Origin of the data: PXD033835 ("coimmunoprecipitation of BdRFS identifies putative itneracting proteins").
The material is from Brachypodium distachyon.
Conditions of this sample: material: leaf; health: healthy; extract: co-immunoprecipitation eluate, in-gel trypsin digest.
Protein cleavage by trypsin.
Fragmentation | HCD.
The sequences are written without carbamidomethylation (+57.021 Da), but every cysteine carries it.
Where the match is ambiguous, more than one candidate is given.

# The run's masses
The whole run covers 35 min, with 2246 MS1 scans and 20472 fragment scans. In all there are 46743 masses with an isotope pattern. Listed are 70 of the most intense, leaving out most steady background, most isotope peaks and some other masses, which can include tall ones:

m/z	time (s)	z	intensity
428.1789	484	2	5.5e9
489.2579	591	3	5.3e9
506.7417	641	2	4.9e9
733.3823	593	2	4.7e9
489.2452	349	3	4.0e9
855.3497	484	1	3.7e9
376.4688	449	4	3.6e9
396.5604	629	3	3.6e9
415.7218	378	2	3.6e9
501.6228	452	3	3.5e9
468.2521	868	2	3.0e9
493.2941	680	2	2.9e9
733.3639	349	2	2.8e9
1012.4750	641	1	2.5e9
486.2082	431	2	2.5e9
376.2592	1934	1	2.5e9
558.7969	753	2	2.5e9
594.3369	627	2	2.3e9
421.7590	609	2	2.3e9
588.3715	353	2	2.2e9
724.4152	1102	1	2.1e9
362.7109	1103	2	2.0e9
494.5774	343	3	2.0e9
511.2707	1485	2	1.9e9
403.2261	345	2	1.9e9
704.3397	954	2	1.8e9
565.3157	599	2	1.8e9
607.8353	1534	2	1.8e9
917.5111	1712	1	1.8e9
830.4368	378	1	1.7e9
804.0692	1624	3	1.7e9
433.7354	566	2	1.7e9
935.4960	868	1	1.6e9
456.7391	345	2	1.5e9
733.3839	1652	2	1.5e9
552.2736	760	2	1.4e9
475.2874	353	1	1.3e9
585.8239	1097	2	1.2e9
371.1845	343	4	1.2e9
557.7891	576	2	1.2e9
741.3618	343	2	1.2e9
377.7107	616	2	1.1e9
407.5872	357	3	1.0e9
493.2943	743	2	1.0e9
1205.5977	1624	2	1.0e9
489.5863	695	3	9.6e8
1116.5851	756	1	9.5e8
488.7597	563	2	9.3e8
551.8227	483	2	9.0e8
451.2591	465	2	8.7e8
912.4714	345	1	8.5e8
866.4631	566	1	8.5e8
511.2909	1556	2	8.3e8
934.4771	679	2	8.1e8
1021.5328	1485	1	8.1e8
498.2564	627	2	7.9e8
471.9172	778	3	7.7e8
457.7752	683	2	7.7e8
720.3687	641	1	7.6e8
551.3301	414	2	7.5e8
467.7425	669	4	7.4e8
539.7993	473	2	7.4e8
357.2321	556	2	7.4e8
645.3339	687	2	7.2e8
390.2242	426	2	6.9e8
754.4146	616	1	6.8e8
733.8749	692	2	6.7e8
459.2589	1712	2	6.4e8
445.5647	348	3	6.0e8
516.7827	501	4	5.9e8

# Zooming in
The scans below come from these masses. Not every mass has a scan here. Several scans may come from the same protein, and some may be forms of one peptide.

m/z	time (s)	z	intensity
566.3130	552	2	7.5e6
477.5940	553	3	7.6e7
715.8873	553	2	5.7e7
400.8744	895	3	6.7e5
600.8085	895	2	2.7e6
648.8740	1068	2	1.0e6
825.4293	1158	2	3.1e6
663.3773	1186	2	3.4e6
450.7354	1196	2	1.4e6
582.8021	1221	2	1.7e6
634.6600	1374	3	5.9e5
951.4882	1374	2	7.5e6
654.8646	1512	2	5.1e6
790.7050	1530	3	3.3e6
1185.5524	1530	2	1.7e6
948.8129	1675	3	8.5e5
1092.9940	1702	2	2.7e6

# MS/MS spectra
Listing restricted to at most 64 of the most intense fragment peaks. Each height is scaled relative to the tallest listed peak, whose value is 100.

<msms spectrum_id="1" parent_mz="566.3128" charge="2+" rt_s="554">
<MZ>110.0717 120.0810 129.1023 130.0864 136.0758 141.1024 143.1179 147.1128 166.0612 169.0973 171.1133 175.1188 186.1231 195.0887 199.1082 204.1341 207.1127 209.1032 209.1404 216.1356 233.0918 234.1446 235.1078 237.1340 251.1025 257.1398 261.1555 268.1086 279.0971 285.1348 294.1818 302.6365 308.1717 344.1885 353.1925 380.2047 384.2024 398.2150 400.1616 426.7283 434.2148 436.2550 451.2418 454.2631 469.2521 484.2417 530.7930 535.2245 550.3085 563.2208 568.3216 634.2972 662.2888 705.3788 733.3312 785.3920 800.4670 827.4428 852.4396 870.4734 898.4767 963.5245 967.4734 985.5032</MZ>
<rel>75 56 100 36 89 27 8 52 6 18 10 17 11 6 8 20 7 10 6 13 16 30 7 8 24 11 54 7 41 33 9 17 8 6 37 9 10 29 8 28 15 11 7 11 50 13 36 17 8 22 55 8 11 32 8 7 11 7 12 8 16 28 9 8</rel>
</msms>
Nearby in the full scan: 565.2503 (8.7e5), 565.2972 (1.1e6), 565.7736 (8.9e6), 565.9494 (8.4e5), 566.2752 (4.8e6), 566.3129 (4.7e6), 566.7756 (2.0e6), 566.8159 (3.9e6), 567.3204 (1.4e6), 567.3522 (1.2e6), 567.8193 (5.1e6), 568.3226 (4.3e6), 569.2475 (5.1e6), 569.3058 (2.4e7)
Plausible peptides:
#1 APYERPALSK, probability 99%
Protein: monodehydroascorbate reductase (NADH) (LOC100825974, I1IT00)
Fragment assignments:
129.1023 y1-H2O
130.0864 y1-NH3
136.0758 imm. Y
141.1024 a2
147.1128 y1
169.0973 b2
216.1356 y2-H2O
234.1446 y2
530.7930 y9^2+
785.3920 b7
800.4670 y7
898.4767 b8
963.5245 y8
985.5032 b9

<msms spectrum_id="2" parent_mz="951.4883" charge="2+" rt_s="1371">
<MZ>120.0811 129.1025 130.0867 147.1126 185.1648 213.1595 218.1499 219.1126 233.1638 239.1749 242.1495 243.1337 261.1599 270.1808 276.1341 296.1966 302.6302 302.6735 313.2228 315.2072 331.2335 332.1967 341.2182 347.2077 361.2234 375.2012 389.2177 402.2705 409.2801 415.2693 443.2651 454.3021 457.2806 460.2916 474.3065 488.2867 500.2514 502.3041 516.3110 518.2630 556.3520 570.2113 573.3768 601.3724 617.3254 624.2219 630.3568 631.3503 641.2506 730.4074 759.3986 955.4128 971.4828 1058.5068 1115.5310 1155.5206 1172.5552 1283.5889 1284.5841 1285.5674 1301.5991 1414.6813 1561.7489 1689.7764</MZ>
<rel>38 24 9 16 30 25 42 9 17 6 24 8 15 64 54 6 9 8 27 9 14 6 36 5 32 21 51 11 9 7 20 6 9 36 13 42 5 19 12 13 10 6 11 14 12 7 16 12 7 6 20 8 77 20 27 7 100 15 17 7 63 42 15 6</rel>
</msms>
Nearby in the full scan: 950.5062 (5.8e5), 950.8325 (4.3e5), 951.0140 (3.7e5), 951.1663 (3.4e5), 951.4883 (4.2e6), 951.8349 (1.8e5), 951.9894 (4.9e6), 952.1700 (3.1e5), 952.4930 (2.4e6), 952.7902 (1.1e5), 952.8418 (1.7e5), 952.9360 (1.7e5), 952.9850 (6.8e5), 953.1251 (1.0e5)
Plausible peptides:
#1 VLGAFLEGGSPDENNAIAK, probability 99%
Protein: monodehydroascorbate reductase (NADH) (LOC100825974, I1IT00)
Fragment assignments:
120.0811 imm. F
129.1025 y1-H2O
130.0867 y1-NH3
147.1126 y1
185.1648 a2
213.1595 b2
218.1499 y2
219.1126 internal AF
233.1638 internal FL-CO
242.1495 internal LGA
243.1337 internal LE
261.1599 internal FL
270.1808 b3
276.1341 internal GAF
313.2228 y3-H2O
331.2335 y3
332.1967 internal AFL
341.2182 b4
389.2177 internal LGAF
402.2705 y4
460.2916 a5
488.2867 b5
516.3110 y5
570.2113 internal PDENN
573.3768 a6
601.3724 b6
630.3568 y6
641.2506 internal PDENNA
730.4074 b7
759.3986 y7
971.4828 y9
1058.5068 y10
1115.5310 y11
1155.5206 y12-NH3
1172.5552 y12
1283.5889 y13-H2O
1284.5841 y13-H2O isotope
1301.5991 y13
1414.6813 y14
1561.7489 y15

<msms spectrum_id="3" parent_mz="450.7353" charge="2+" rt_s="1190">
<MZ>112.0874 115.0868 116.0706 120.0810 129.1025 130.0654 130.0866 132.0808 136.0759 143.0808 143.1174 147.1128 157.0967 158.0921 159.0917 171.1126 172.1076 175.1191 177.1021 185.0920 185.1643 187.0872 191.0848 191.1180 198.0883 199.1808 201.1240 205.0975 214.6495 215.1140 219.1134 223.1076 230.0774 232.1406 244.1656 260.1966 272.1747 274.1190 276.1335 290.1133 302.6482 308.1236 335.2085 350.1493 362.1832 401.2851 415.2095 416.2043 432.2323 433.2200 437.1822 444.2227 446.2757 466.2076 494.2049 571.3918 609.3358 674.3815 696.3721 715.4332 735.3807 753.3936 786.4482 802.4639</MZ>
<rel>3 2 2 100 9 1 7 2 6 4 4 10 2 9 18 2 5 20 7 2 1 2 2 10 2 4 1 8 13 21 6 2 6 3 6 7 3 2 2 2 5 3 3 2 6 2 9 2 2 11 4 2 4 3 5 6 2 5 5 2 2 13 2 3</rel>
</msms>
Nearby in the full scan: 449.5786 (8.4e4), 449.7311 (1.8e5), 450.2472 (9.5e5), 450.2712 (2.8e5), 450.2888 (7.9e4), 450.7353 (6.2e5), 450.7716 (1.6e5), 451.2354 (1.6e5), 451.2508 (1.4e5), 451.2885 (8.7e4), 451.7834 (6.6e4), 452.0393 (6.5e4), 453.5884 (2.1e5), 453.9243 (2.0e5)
Plausible peptides:
#1 FGSYWIK, probability 99%
Protein: monodehydroascorbate reductase (NADH) (LOC100825974, I1IT00)
Fragment assignments:
120.0810 imm. F
129.1025 y1-H2O
130.0866 y1-NH3
136.0759 imm. Y
147.1128 y1
159.0917 imm. W
177.1021 a2
187.0872 b2-H2O
205.0975 b2
260.1966 y2
274.1190 b3-H2O
290.1133 internal GSY-H2O
308.1236 internal GSY
350.1493 internal YW
437.1822 b4-H2O
446.2757 y3
494.2049 internal GSYW
609.3358 y4
696.3721 y5
735.3807 y6-H2O
753.3936 y6

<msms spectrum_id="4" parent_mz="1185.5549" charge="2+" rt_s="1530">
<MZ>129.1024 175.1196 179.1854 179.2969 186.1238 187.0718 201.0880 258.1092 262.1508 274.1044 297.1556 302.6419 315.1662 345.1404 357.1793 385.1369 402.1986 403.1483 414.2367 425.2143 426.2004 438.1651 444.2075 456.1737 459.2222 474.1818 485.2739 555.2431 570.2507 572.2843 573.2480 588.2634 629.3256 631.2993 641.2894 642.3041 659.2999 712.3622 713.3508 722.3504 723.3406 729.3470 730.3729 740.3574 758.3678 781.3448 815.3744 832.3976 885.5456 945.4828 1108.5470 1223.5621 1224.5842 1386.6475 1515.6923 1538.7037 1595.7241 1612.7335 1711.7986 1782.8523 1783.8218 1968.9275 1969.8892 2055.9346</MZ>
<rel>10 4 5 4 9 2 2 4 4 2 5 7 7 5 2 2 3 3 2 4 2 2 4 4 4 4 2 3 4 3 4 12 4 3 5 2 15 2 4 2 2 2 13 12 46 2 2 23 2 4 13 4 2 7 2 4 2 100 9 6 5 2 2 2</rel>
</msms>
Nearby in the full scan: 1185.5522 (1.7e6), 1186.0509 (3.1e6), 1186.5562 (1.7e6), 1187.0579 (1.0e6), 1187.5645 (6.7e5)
Plausible peptides:
#1 GKESGEAVPEYDYLPYFYSR, probability 99%
Protein: monodehydroascorbate reductase (NADH) (LOC100825974, I1IT00)
Fragment assignments:
175.1196 y1
186.1238 b2
187.0718 internal GE
201.0880 internal EA
258.1092 internal GEA
262.1508 y2
274.1044 internal ESG
297.1556 b3-H2O
315.1662 b3
345.1404 internal SGEA
357.1793 internal GEAV
402.1986 b4
403.1483 internal ESGE
425.2143 y3
459.2222 b5
555.2431 internal YDYL
570.2507 b6-H2O
572.2843 y4
588.2634 b6
641.2894 b7-H2O
659.2999 b7
730.3729 a8
740.3574 b8-H2O
758.3678 b8
781.3448 internal PEYDYL
815.3744 y6-NH3
832.3976 y6
945.4828 y7
1108.5470 y8
1386.6475 y10
1515.6923 y11
1538.7037 b14
1612.7335 y12
1711.7986 y13
1782.8523 y14
2055.9346 y17

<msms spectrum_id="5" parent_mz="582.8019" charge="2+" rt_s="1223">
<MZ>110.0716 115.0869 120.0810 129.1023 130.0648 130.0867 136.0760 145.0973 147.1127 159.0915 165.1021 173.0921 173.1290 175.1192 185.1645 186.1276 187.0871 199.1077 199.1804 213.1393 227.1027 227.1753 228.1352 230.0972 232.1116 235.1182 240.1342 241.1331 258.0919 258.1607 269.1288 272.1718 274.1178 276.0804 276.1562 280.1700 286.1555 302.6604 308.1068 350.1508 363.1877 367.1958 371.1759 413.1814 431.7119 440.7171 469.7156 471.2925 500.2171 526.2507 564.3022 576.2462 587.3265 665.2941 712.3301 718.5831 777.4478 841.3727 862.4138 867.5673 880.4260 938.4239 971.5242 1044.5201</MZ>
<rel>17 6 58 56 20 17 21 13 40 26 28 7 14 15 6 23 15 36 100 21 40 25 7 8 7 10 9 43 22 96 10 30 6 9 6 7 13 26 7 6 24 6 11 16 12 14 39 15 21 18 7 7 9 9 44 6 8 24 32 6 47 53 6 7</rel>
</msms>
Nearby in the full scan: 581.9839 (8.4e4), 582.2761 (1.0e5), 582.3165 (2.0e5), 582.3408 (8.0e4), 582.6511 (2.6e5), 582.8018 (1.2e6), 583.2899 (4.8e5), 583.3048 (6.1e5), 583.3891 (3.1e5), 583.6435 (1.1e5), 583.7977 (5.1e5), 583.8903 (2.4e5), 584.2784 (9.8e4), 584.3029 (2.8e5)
Plausible peptides:
#1 LLPEWYSEK, probability 99%
Protein: monodehydroascorbate reductase (NADH) (LOC100825974, I1IT00)
Fragment assignments:
129.1023 y1-H2O
130.0867 y1-NH3
136.0760 imm. Y
147.1127 y1
159.0915 imm. W
199.1804 a2
227.1753 b2
276.1562 y2
363.1877 y3
413.1814 internal PEW
469.7156 y7^2+
526.2507 y4
576.2462 internal PEWY
712.3301 y5
841.3727 y6
938.4239 y7

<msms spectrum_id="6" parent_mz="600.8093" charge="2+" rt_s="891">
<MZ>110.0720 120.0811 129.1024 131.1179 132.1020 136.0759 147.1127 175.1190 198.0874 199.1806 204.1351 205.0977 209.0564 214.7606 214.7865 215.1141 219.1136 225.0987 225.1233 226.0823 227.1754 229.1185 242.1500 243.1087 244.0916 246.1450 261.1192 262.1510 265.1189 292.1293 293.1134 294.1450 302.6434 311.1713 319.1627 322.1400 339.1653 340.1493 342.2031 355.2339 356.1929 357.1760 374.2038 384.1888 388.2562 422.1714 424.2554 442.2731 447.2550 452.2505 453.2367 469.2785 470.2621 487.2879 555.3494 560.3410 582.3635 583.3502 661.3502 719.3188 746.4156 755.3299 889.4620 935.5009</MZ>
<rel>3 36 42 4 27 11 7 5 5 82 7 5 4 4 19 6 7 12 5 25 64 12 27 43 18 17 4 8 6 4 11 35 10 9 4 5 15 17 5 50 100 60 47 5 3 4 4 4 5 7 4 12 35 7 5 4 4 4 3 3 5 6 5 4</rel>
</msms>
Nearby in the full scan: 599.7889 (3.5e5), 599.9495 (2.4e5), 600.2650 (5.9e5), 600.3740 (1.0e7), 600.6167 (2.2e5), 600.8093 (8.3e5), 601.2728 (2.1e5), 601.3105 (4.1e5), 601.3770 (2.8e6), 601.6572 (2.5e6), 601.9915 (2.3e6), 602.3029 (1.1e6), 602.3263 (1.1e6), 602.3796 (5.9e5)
Against scan 3, this peptide measures about 300.15 Da heavier. The peaks in common include that scan's b2 and y1. Moved by the same mass: that scan's y2 to 560.3410 (y5 here), y3 to 746.4156 (y6 here).
Plausible peptides:
#1 FGSYWIKDGK, probability 90%
Protein: monodehydroascorbate reductase (NADH) (LOC100825974, I1IT00)
Fragment assignments:
120.0811 imm. F
129.1024 y1-H2O
136.0759 imm. Y
147.1127 y1
204.1351 y2
205.0977 b2
292.1293 b3
319.1627 y3
447.2550 y4
560.3410 y5
746.4156 y6

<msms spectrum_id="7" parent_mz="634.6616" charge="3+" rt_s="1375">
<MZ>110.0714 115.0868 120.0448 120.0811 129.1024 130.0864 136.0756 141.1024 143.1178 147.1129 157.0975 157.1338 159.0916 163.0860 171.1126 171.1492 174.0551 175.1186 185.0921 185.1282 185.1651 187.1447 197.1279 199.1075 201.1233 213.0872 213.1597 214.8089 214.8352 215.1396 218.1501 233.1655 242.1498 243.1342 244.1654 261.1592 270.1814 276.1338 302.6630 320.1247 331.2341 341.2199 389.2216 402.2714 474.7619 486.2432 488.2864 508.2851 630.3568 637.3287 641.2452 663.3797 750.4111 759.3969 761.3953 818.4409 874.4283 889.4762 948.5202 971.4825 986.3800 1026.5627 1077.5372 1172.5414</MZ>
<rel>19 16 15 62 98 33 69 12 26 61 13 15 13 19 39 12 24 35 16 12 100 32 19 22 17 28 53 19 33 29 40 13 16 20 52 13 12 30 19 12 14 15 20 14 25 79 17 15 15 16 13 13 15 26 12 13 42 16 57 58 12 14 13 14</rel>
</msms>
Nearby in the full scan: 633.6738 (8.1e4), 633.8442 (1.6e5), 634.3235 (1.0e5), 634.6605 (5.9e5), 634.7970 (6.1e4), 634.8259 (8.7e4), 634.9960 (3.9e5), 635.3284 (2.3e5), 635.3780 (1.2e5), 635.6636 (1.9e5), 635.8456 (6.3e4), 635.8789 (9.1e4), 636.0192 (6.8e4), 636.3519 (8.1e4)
The same neutral mass as scan 2, in a different charge state and at about the same time. Recurring here: that scan's b5, y1, y2, y3, y4, y6, y7 and y9.
Plausible peptides:
#1 VLGAFLEGGSPDENNAIAK, probability 99%
Protein: monodehydroascorbate reductase (NADH) (LOC100825974, I1IT00)
Fragment assignments:
120.0811 imm. F
129.1024 y1-H2O
130.0864 y1-NH3
147.1129 y1
185.1651 a2
201.1233 y2-NH3
213.1597 b2
218.1501 y2
242.1498 internal LGA
270.1814 b3
276.1338 internal GAF
331.2341 y3
341.2199 b4
389.2216 internal LGAF
402.2714 y4
486.2432 y9^2+
488.2864 b5
630.3568 y6
759.3969 y7
874.4283 y8
971.4825 y9

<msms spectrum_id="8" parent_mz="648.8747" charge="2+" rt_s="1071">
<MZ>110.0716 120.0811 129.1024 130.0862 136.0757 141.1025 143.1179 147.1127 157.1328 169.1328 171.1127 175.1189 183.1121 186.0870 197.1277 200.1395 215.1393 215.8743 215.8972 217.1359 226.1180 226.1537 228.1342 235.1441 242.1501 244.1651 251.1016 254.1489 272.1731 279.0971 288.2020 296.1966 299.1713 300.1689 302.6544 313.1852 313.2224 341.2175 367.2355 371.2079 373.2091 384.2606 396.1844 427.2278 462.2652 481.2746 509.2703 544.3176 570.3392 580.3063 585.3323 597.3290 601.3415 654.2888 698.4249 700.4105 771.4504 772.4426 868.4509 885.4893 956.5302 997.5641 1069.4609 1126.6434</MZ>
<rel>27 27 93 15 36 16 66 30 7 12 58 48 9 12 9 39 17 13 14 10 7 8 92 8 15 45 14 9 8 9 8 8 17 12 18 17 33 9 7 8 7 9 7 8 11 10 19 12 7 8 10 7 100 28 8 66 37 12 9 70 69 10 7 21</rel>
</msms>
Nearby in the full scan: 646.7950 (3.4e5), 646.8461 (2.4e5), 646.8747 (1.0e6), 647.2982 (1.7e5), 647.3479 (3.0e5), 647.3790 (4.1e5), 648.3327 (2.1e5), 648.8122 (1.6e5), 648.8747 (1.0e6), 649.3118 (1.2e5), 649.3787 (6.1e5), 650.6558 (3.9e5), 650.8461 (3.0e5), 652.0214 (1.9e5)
Plausible peptides:
#1 AVGLANAVGGQALR, probability 99%
Protein: Uncharacterized protein (LOC100842743, I1HFE3)
Fragment assignments:
143.1179 a2
171.1127 b2
175.1189 y1
186.0870 internal AN
200.1395 a3
228.1342 b3
242.1501 internal GLA
288.2020 y2
299.1713 internal LAN
313.1852 internal QAL
313.2224 a4
341.2175 b4
509.2703 b6-NH3
544.3176 y5
580.3063 b7-NH3
597.3290 b7
601.3415 y6
700.4105 y7
771.4504 y8
868.4509 y9-NH3
885.4893 y9
956.5302 y10
1126.6434 y12

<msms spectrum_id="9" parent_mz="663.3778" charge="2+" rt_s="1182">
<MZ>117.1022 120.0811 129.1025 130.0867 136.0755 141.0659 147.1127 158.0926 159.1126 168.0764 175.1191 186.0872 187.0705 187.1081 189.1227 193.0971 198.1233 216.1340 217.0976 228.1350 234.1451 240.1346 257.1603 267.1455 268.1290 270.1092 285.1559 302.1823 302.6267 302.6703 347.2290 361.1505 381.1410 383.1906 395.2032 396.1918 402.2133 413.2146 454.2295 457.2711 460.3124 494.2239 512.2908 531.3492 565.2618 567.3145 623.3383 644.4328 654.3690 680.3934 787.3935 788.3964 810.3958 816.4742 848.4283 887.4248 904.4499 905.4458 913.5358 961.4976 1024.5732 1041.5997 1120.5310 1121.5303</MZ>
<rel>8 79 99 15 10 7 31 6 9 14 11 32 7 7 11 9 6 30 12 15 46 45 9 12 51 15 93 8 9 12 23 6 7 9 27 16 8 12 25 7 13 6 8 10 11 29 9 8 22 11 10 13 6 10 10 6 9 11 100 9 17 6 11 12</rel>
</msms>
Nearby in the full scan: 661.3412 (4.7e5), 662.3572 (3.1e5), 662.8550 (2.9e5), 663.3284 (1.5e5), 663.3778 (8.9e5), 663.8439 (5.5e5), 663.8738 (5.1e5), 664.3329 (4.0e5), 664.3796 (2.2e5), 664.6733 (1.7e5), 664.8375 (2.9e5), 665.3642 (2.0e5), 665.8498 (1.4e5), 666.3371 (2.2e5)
Plausible peptides:
#1 QGVQPGDLAIISK, probability 99%
Protein: monodehydroascorbate reductase (NADH) (LOC100825974, I1IT00)
Fragment assignments:
129.1025 y1-H2O
130.0867 y1-NH3
147.1127 y1
158.0926 a2
168.0764 b2-H2O
186.0872 b2
216.1340 y2-H2O
228.1350 internal VQ
234.1451 y2
257.1603 a3
267.1455 b3-H2O
268.1290 b3-NH3
270.1092 internal PGD
285.1559 b3
347.2290 y3
383.1906 internal PGDL
395.2032 b4-H2O
396.1918 b4-NH3
413.2146 b4
454.2295 internal PGDLA
457.2711 y9^2+
460.3124 y4
512.2908 y10-H2O^2+
531.3492 y5
567.3145 internal PGDLAI
644.4328 y6
654.3690 p-H2O^2+
816.4742 y8
848.4283 b9-H2O
913.5358 y9
1024.5732 y10-NH3
1041.5997 y10

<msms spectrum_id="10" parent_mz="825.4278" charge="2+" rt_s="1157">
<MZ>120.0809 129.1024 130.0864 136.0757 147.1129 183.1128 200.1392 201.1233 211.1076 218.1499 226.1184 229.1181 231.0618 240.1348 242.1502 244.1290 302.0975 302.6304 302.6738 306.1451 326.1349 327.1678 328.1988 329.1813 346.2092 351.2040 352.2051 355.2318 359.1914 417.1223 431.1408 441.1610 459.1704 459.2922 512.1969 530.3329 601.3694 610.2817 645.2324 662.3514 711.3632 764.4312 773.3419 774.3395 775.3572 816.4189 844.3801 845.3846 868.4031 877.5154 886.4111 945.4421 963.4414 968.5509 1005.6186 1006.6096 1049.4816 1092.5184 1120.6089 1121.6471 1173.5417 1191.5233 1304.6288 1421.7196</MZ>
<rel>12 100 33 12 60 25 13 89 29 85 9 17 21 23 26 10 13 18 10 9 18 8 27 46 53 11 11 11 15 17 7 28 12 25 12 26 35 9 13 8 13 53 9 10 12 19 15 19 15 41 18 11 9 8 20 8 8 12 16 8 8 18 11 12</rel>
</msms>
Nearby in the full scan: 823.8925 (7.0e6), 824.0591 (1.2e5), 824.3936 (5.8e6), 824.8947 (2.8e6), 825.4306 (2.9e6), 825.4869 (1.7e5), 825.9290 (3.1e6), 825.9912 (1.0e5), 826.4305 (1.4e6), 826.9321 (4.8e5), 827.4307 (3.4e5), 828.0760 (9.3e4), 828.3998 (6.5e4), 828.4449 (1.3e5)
Plausible peptides:
#1 EVDDADKLYAAIQAK, probability 99%
Protein: monodehydroascorbate reductase (NADH) (LOC100825974, I1IT00)
Fragment assignments:
129.1024 y1-H2O
130.0864 y1-NH3
136.0757 imm. Y
147.1129 y1
200.1392 y2-H2O
201.1233 a2
211.1076 b2-H2O
218.1499 y2
229.1181 b2
231.0618 internal DD
242.1502 internal IQ
244.1290 internal DK
302.0975 internal DDA
306.1451 internal YAA
326.1349 b3-H2O
328.1988 y3-H2O
329.1813 y3-NH3
346.2092 y3
417.1223 internal DDAD
441.1610 b4-H2O
459.1704 b4
459.2922 y4
512.1969 b5-H2O
530.3329 y5
601.3694 y6
645.2324 b6
711.3632 y13^2+
764.4312 y7
773.3419 b7
816.4189 p-H2O^2+
868.4031 b8-H2O
877.5154 y8
886.4111 b8
1005.6186 y9
1049.4816 b9
1173.5417 b11-H2O
1304.6288 b12
1421.7196 y13

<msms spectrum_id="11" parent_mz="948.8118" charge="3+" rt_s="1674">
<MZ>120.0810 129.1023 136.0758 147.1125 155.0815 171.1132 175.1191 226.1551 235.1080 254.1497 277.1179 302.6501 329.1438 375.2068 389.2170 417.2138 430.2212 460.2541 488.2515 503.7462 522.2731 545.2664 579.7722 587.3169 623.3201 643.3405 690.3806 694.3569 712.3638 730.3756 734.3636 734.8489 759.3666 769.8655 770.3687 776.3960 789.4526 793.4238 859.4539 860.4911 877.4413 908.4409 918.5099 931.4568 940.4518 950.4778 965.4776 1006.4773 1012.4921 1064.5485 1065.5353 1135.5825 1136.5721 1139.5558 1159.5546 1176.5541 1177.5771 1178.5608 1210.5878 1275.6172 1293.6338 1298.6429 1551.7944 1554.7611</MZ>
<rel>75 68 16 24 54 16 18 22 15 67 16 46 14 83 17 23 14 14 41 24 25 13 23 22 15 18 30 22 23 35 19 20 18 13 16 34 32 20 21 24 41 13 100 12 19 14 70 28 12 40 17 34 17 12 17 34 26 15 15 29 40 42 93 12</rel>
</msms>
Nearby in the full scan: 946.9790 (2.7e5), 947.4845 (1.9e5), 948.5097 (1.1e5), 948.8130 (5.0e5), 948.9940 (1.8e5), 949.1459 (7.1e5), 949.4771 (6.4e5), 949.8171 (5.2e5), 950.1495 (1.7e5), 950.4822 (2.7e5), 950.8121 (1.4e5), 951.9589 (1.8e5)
Plausible peptides:
#1 GGIKTDASFETSVPGVYAVGDVATFPMK, probability 99%
Protein: monodehydroascorbate reductase (NADH) (LOC100825974, I1IT00)
Fragment assignments:
120.0810 imm. F
129.1023 y1-H2O
136.0758 imm. Y
147.1125 y1
155.0815 internal PG
171.1132 internal GI
235.1080 internal SF
254.1497 internal VPG
277.1179 internal FE
375.2068 y3
417.2138 internal PGVY
430.2212 b9-H2O^2+
488.2515 internal PGVYA
503.7462 b10^2+
522.2731 y4
545.2664 b11-H2O^2+
587.3169 internal PGVYAV
623.3201 y5
643.3405 b7
694.3569 y6
712.3638 b8-H2O
730.3756 b8
776.3960 y15^2+
793.4238 y7
877.4413 b9
908.4409 y8
931.4568 b19-H2O^2+
965.4776 y9
1006.4773 b10
1064.5485 y10
1135.5825 y11
1176.5541 b12-H2O
1275.6172 b13-H2O
1293.6338 b13
1298.6429 y12
1551.7944 y15

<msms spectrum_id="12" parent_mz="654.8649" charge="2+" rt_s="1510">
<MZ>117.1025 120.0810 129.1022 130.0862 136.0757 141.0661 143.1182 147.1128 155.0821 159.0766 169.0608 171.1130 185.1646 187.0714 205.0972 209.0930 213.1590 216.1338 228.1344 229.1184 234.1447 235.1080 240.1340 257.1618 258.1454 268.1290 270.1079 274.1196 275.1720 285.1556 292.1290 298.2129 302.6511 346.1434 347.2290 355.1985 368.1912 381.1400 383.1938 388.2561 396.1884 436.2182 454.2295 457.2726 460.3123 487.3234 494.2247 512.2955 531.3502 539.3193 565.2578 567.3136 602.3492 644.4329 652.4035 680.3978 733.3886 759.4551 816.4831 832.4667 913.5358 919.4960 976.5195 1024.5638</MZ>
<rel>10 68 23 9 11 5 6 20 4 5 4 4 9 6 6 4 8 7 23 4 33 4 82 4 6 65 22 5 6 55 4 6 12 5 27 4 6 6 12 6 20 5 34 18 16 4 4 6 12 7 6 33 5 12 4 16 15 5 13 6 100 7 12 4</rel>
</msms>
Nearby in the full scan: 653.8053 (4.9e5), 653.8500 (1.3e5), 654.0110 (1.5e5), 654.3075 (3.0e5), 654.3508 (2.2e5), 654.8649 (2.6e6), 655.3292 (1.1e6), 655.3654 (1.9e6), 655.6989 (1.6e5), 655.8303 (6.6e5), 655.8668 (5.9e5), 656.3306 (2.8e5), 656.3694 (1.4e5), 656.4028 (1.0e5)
Relative to scan 9, this peptide measures about 17.03 Da lighter. Recurring here: scan 9's y2, y3, y4, y5, y6, y8, y9 and y9^2+. Shifted by that mass: that scan's b2 to 169.0608, b3 to 268.1290, b4 to 396.1884.
Plausible peptides:
#1 [Gln->pyro-Glu]-QGVQPGDLAIISK, probability 99%
Protein: monodehydroascorbate reductase (NADH) (LOC100825974, I1IT00)
Fragment assignments:
129.1022 y1-H2O
130.0862 y1-NH3
141.0661 a2
147.1128 y1
155.0821 internal PG
169.0608 b2
216.1338 y2-H2O
228.1344 internal VQ
229.1184 internal DL
234.1447 y2
240.1340 a3
268.1290 b3
270.1079 internal PGD
285.1556 internal GVQ
298.2129 internal LAI
347.2290 y3
368.1912 a4
383.1938 internal PGDL
396.1884 b4
454.2295 internal PGDLA
457.2726 y9^2+
460.3123 y4
512.2955 y10-H2O^2+
531.3502 y5
567.3136 internal PGDLAI
644.4329 y6
759.4551 y7
816.4831 y8
913.5358 y9
1024.5638 y10-NH3

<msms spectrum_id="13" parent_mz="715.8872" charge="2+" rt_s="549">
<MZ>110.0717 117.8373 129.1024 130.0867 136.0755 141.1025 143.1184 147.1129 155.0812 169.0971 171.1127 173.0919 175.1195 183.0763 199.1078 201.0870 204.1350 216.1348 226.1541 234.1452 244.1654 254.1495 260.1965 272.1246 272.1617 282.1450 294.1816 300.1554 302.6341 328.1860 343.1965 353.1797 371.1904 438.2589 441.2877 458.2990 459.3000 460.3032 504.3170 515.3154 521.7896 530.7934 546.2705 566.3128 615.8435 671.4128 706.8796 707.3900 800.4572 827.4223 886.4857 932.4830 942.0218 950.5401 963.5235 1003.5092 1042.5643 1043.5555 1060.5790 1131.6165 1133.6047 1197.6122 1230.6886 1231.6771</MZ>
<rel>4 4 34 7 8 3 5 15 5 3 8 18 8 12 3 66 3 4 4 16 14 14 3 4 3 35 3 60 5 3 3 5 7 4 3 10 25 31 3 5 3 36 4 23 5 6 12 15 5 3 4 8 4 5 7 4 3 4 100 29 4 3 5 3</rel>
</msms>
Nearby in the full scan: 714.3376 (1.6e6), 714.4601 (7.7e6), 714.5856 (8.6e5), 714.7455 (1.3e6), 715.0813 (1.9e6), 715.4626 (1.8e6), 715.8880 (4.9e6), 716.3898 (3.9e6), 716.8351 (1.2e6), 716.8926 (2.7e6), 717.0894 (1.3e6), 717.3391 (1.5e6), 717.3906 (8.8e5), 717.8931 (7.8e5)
Relative to scan 1, this peptide measures about 299.15 Da heavier. The two peak together, so the shorter may have broken off the longer in the ion source. The peaks in common include scan 1's y1, y2, y7, y8 and y9^2+. Moved by the same mass: that scan's b8 to 1197.6122 (b11 here).
Plausible peptides:
#1 EAVAPYERPALSK, probability 99%
Protein: monodehydroascorbate reductase (NADH) (LOC100825974, I1IT00)
Fragment assignments:
129.1024 y1-H2O
130.0867 y1-NH3
136.0755 imm. Y
141.1025 internal AP-CO
143.1184 internal AV-CO
147.1129 y1
169.0971 internal AP
171.1127 internal AV
173.0919 a2
183.0763 b2-H2O
201.0870 b2
216.1348 y2-H2O
234.1452 y2
272.1617 a3
282.1450 b3-H2O
300.1554 b3
343.1965 a4
353.1797 b4-H2O
371.1904 b4
515.3154 y5
521.7896 y9-H2O^2+
530.7934 y9^2+
546.2705 internal PYER
566.3128 y10^2+
615.8435 y11^2+
671.4128 y6
706.8796 p-H2O^2+
800.4572 y7
963.5235 y8
1042.5643 y9-H2O
1043.5555 y9-NH3
1060.5790 y9
1131.6165 y10
1197.6122 b11
1230.6886 y11

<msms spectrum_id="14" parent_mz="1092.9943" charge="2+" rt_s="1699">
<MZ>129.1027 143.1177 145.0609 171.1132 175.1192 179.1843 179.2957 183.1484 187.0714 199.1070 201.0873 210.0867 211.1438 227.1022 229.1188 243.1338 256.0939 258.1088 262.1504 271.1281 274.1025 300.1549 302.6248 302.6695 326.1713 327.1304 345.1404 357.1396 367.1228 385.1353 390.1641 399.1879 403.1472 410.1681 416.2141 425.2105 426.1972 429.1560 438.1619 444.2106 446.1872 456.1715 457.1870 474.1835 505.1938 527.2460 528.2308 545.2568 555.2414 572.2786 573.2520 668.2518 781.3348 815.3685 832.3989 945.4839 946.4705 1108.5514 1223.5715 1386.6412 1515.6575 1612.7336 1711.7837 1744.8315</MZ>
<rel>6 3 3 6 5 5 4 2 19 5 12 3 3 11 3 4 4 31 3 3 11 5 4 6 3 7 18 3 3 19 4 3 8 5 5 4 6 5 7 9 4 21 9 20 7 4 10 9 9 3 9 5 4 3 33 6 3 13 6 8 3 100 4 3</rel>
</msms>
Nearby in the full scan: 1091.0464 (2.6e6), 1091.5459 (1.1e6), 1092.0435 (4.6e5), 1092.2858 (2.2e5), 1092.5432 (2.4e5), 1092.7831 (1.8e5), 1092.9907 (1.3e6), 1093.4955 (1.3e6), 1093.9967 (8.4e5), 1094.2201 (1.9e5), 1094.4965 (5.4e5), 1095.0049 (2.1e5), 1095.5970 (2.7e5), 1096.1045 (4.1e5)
Against scan 4, this peptide measures about 185.12 Da lighter. The peaks in common include that scan's y3, y4, y6, y7, y8, y10, y12 and y13. Moved by the same mass: scan 4's b5 to 274.1025 (b3 here), b6 to 403.1472 (b4 here), b7 to 474.1835 (b5 here), b8 to 573.2520 (b6 here).
Plausible peptides:
#1 ESGEAVPEYDYLPYFYSR, probability 99%
Protein: monodehydroascorbate reductase (NADH) (LOC100825974, I1IT00)
Fragment assignments:
143.1177 internal AV-CO
145.0609 internal SG
171.1132 internal AV
175.1192 y1
183.1484 internal LP-CO
187.0714 internal GE
199.1070 internal PE-CO
201.0873 internal EA
211.1438 internal LP
227.1022 internal PE
256.0939 b3-H2O
258.1088 internal GEA
262.1504 y2
274.1025 b3
300.1549 internal EAV
326.1713 internal VPE
345.1404 internal SGEA
385.1353 b4-H2O
390.1641 internal PEY
403.1472 b4
425.2105 y3
446.1872 a5
456.1715 b5-H2O
474.1835 b5
505.1938 internal PEYD
545.2568 a6
555.2414 b6-H2O
572.2786 y4
573.2520 b6
668.2518 internal PEYDY
781.3348 b8-H2O
815.3685 y6-NH3
832.3989 y6
945.4839 y7
1108.5514 y8
1223.5715 y9
1386.6412 y10
1515.6575 y11
1612.7336 y12
1711.7837 y13

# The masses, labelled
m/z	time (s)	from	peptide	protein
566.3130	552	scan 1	APYERPALSK	monodehydroascorbate reductase (NADH) (I1IT00)
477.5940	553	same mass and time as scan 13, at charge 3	EAVAPYERPALSK	monodehydroascorbate reductase (NADH) (I1IT00)
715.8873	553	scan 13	EAVAPYERPALSK	monodehydroascorbate reductase (NADH) (I1IT00)
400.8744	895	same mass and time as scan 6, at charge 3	FGSYWIKDGK	monodehydroascorbate reductase (NADH) (I1IT00)
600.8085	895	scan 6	FGSYWIKDGK	monodehydroascorbate reductase (NADH) (I1IT00)
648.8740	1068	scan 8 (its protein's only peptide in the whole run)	AVGLANAVGGQALR	Uncharacterized protein (I1HFE3) (rests on one peptide)
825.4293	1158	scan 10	EVDDADKLYAAIQAK	monodehydroascorbate reductase (NADH) (I1IT00)
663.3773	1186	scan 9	QGVQPGDLAIISK	monodehydroascorbate reductase (NADH) (I1IT00)
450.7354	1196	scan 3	FGSYWIK	monodehydroascorbate reductase (NADH) (I1IT00)
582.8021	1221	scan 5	LLPEWYSEK	monodehydroascorbate reductase (NADH) (I1IT00)
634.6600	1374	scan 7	VLGAFLEGGSPDENNAIAK	monodehydroascorbate reductase (NADH) (I1IT00)
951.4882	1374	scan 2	VLGAFLEGGSPDENNAIAK	monodehydroascorbate reductase (NADH) (I1IT00)
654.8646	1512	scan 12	[Gln->pyro-Glu]-QGVQPGDLAIISK	monodehydroascorbate reductase (NADH) (I1IT00)
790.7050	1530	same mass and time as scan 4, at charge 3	GKESGEAVPEYDYLPYFYSR	monodehydroascorbate reductase (NADH) (I1IT00)
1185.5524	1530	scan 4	GKESGEAVPEYDYLPYFYSR	monodehydroascorbate reductase (NADH) (I1IT00)
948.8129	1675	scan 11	GGIKTDASFETSVPGVYAVGDVATFPMK	monodehydroascorbate reductase (NADH) (I1IT00)
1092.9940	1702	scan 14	ESGEAVPEYDYLPYFYSR	monodehydroascorbate reductase (NADH) (I1IT00)

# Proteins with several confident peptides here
- Scans 1, 2, 3, 4, 5, 6, 7, 9, 10, 11, 12, 13 and 14: 11 peptides of monodehydroascorbate reductase (NADH) (LOC100825974, I1IT00). These scans cover residues 28-53, 78-86, 148-162, 278-305, 332-351 and 382-410 of its 435 residues.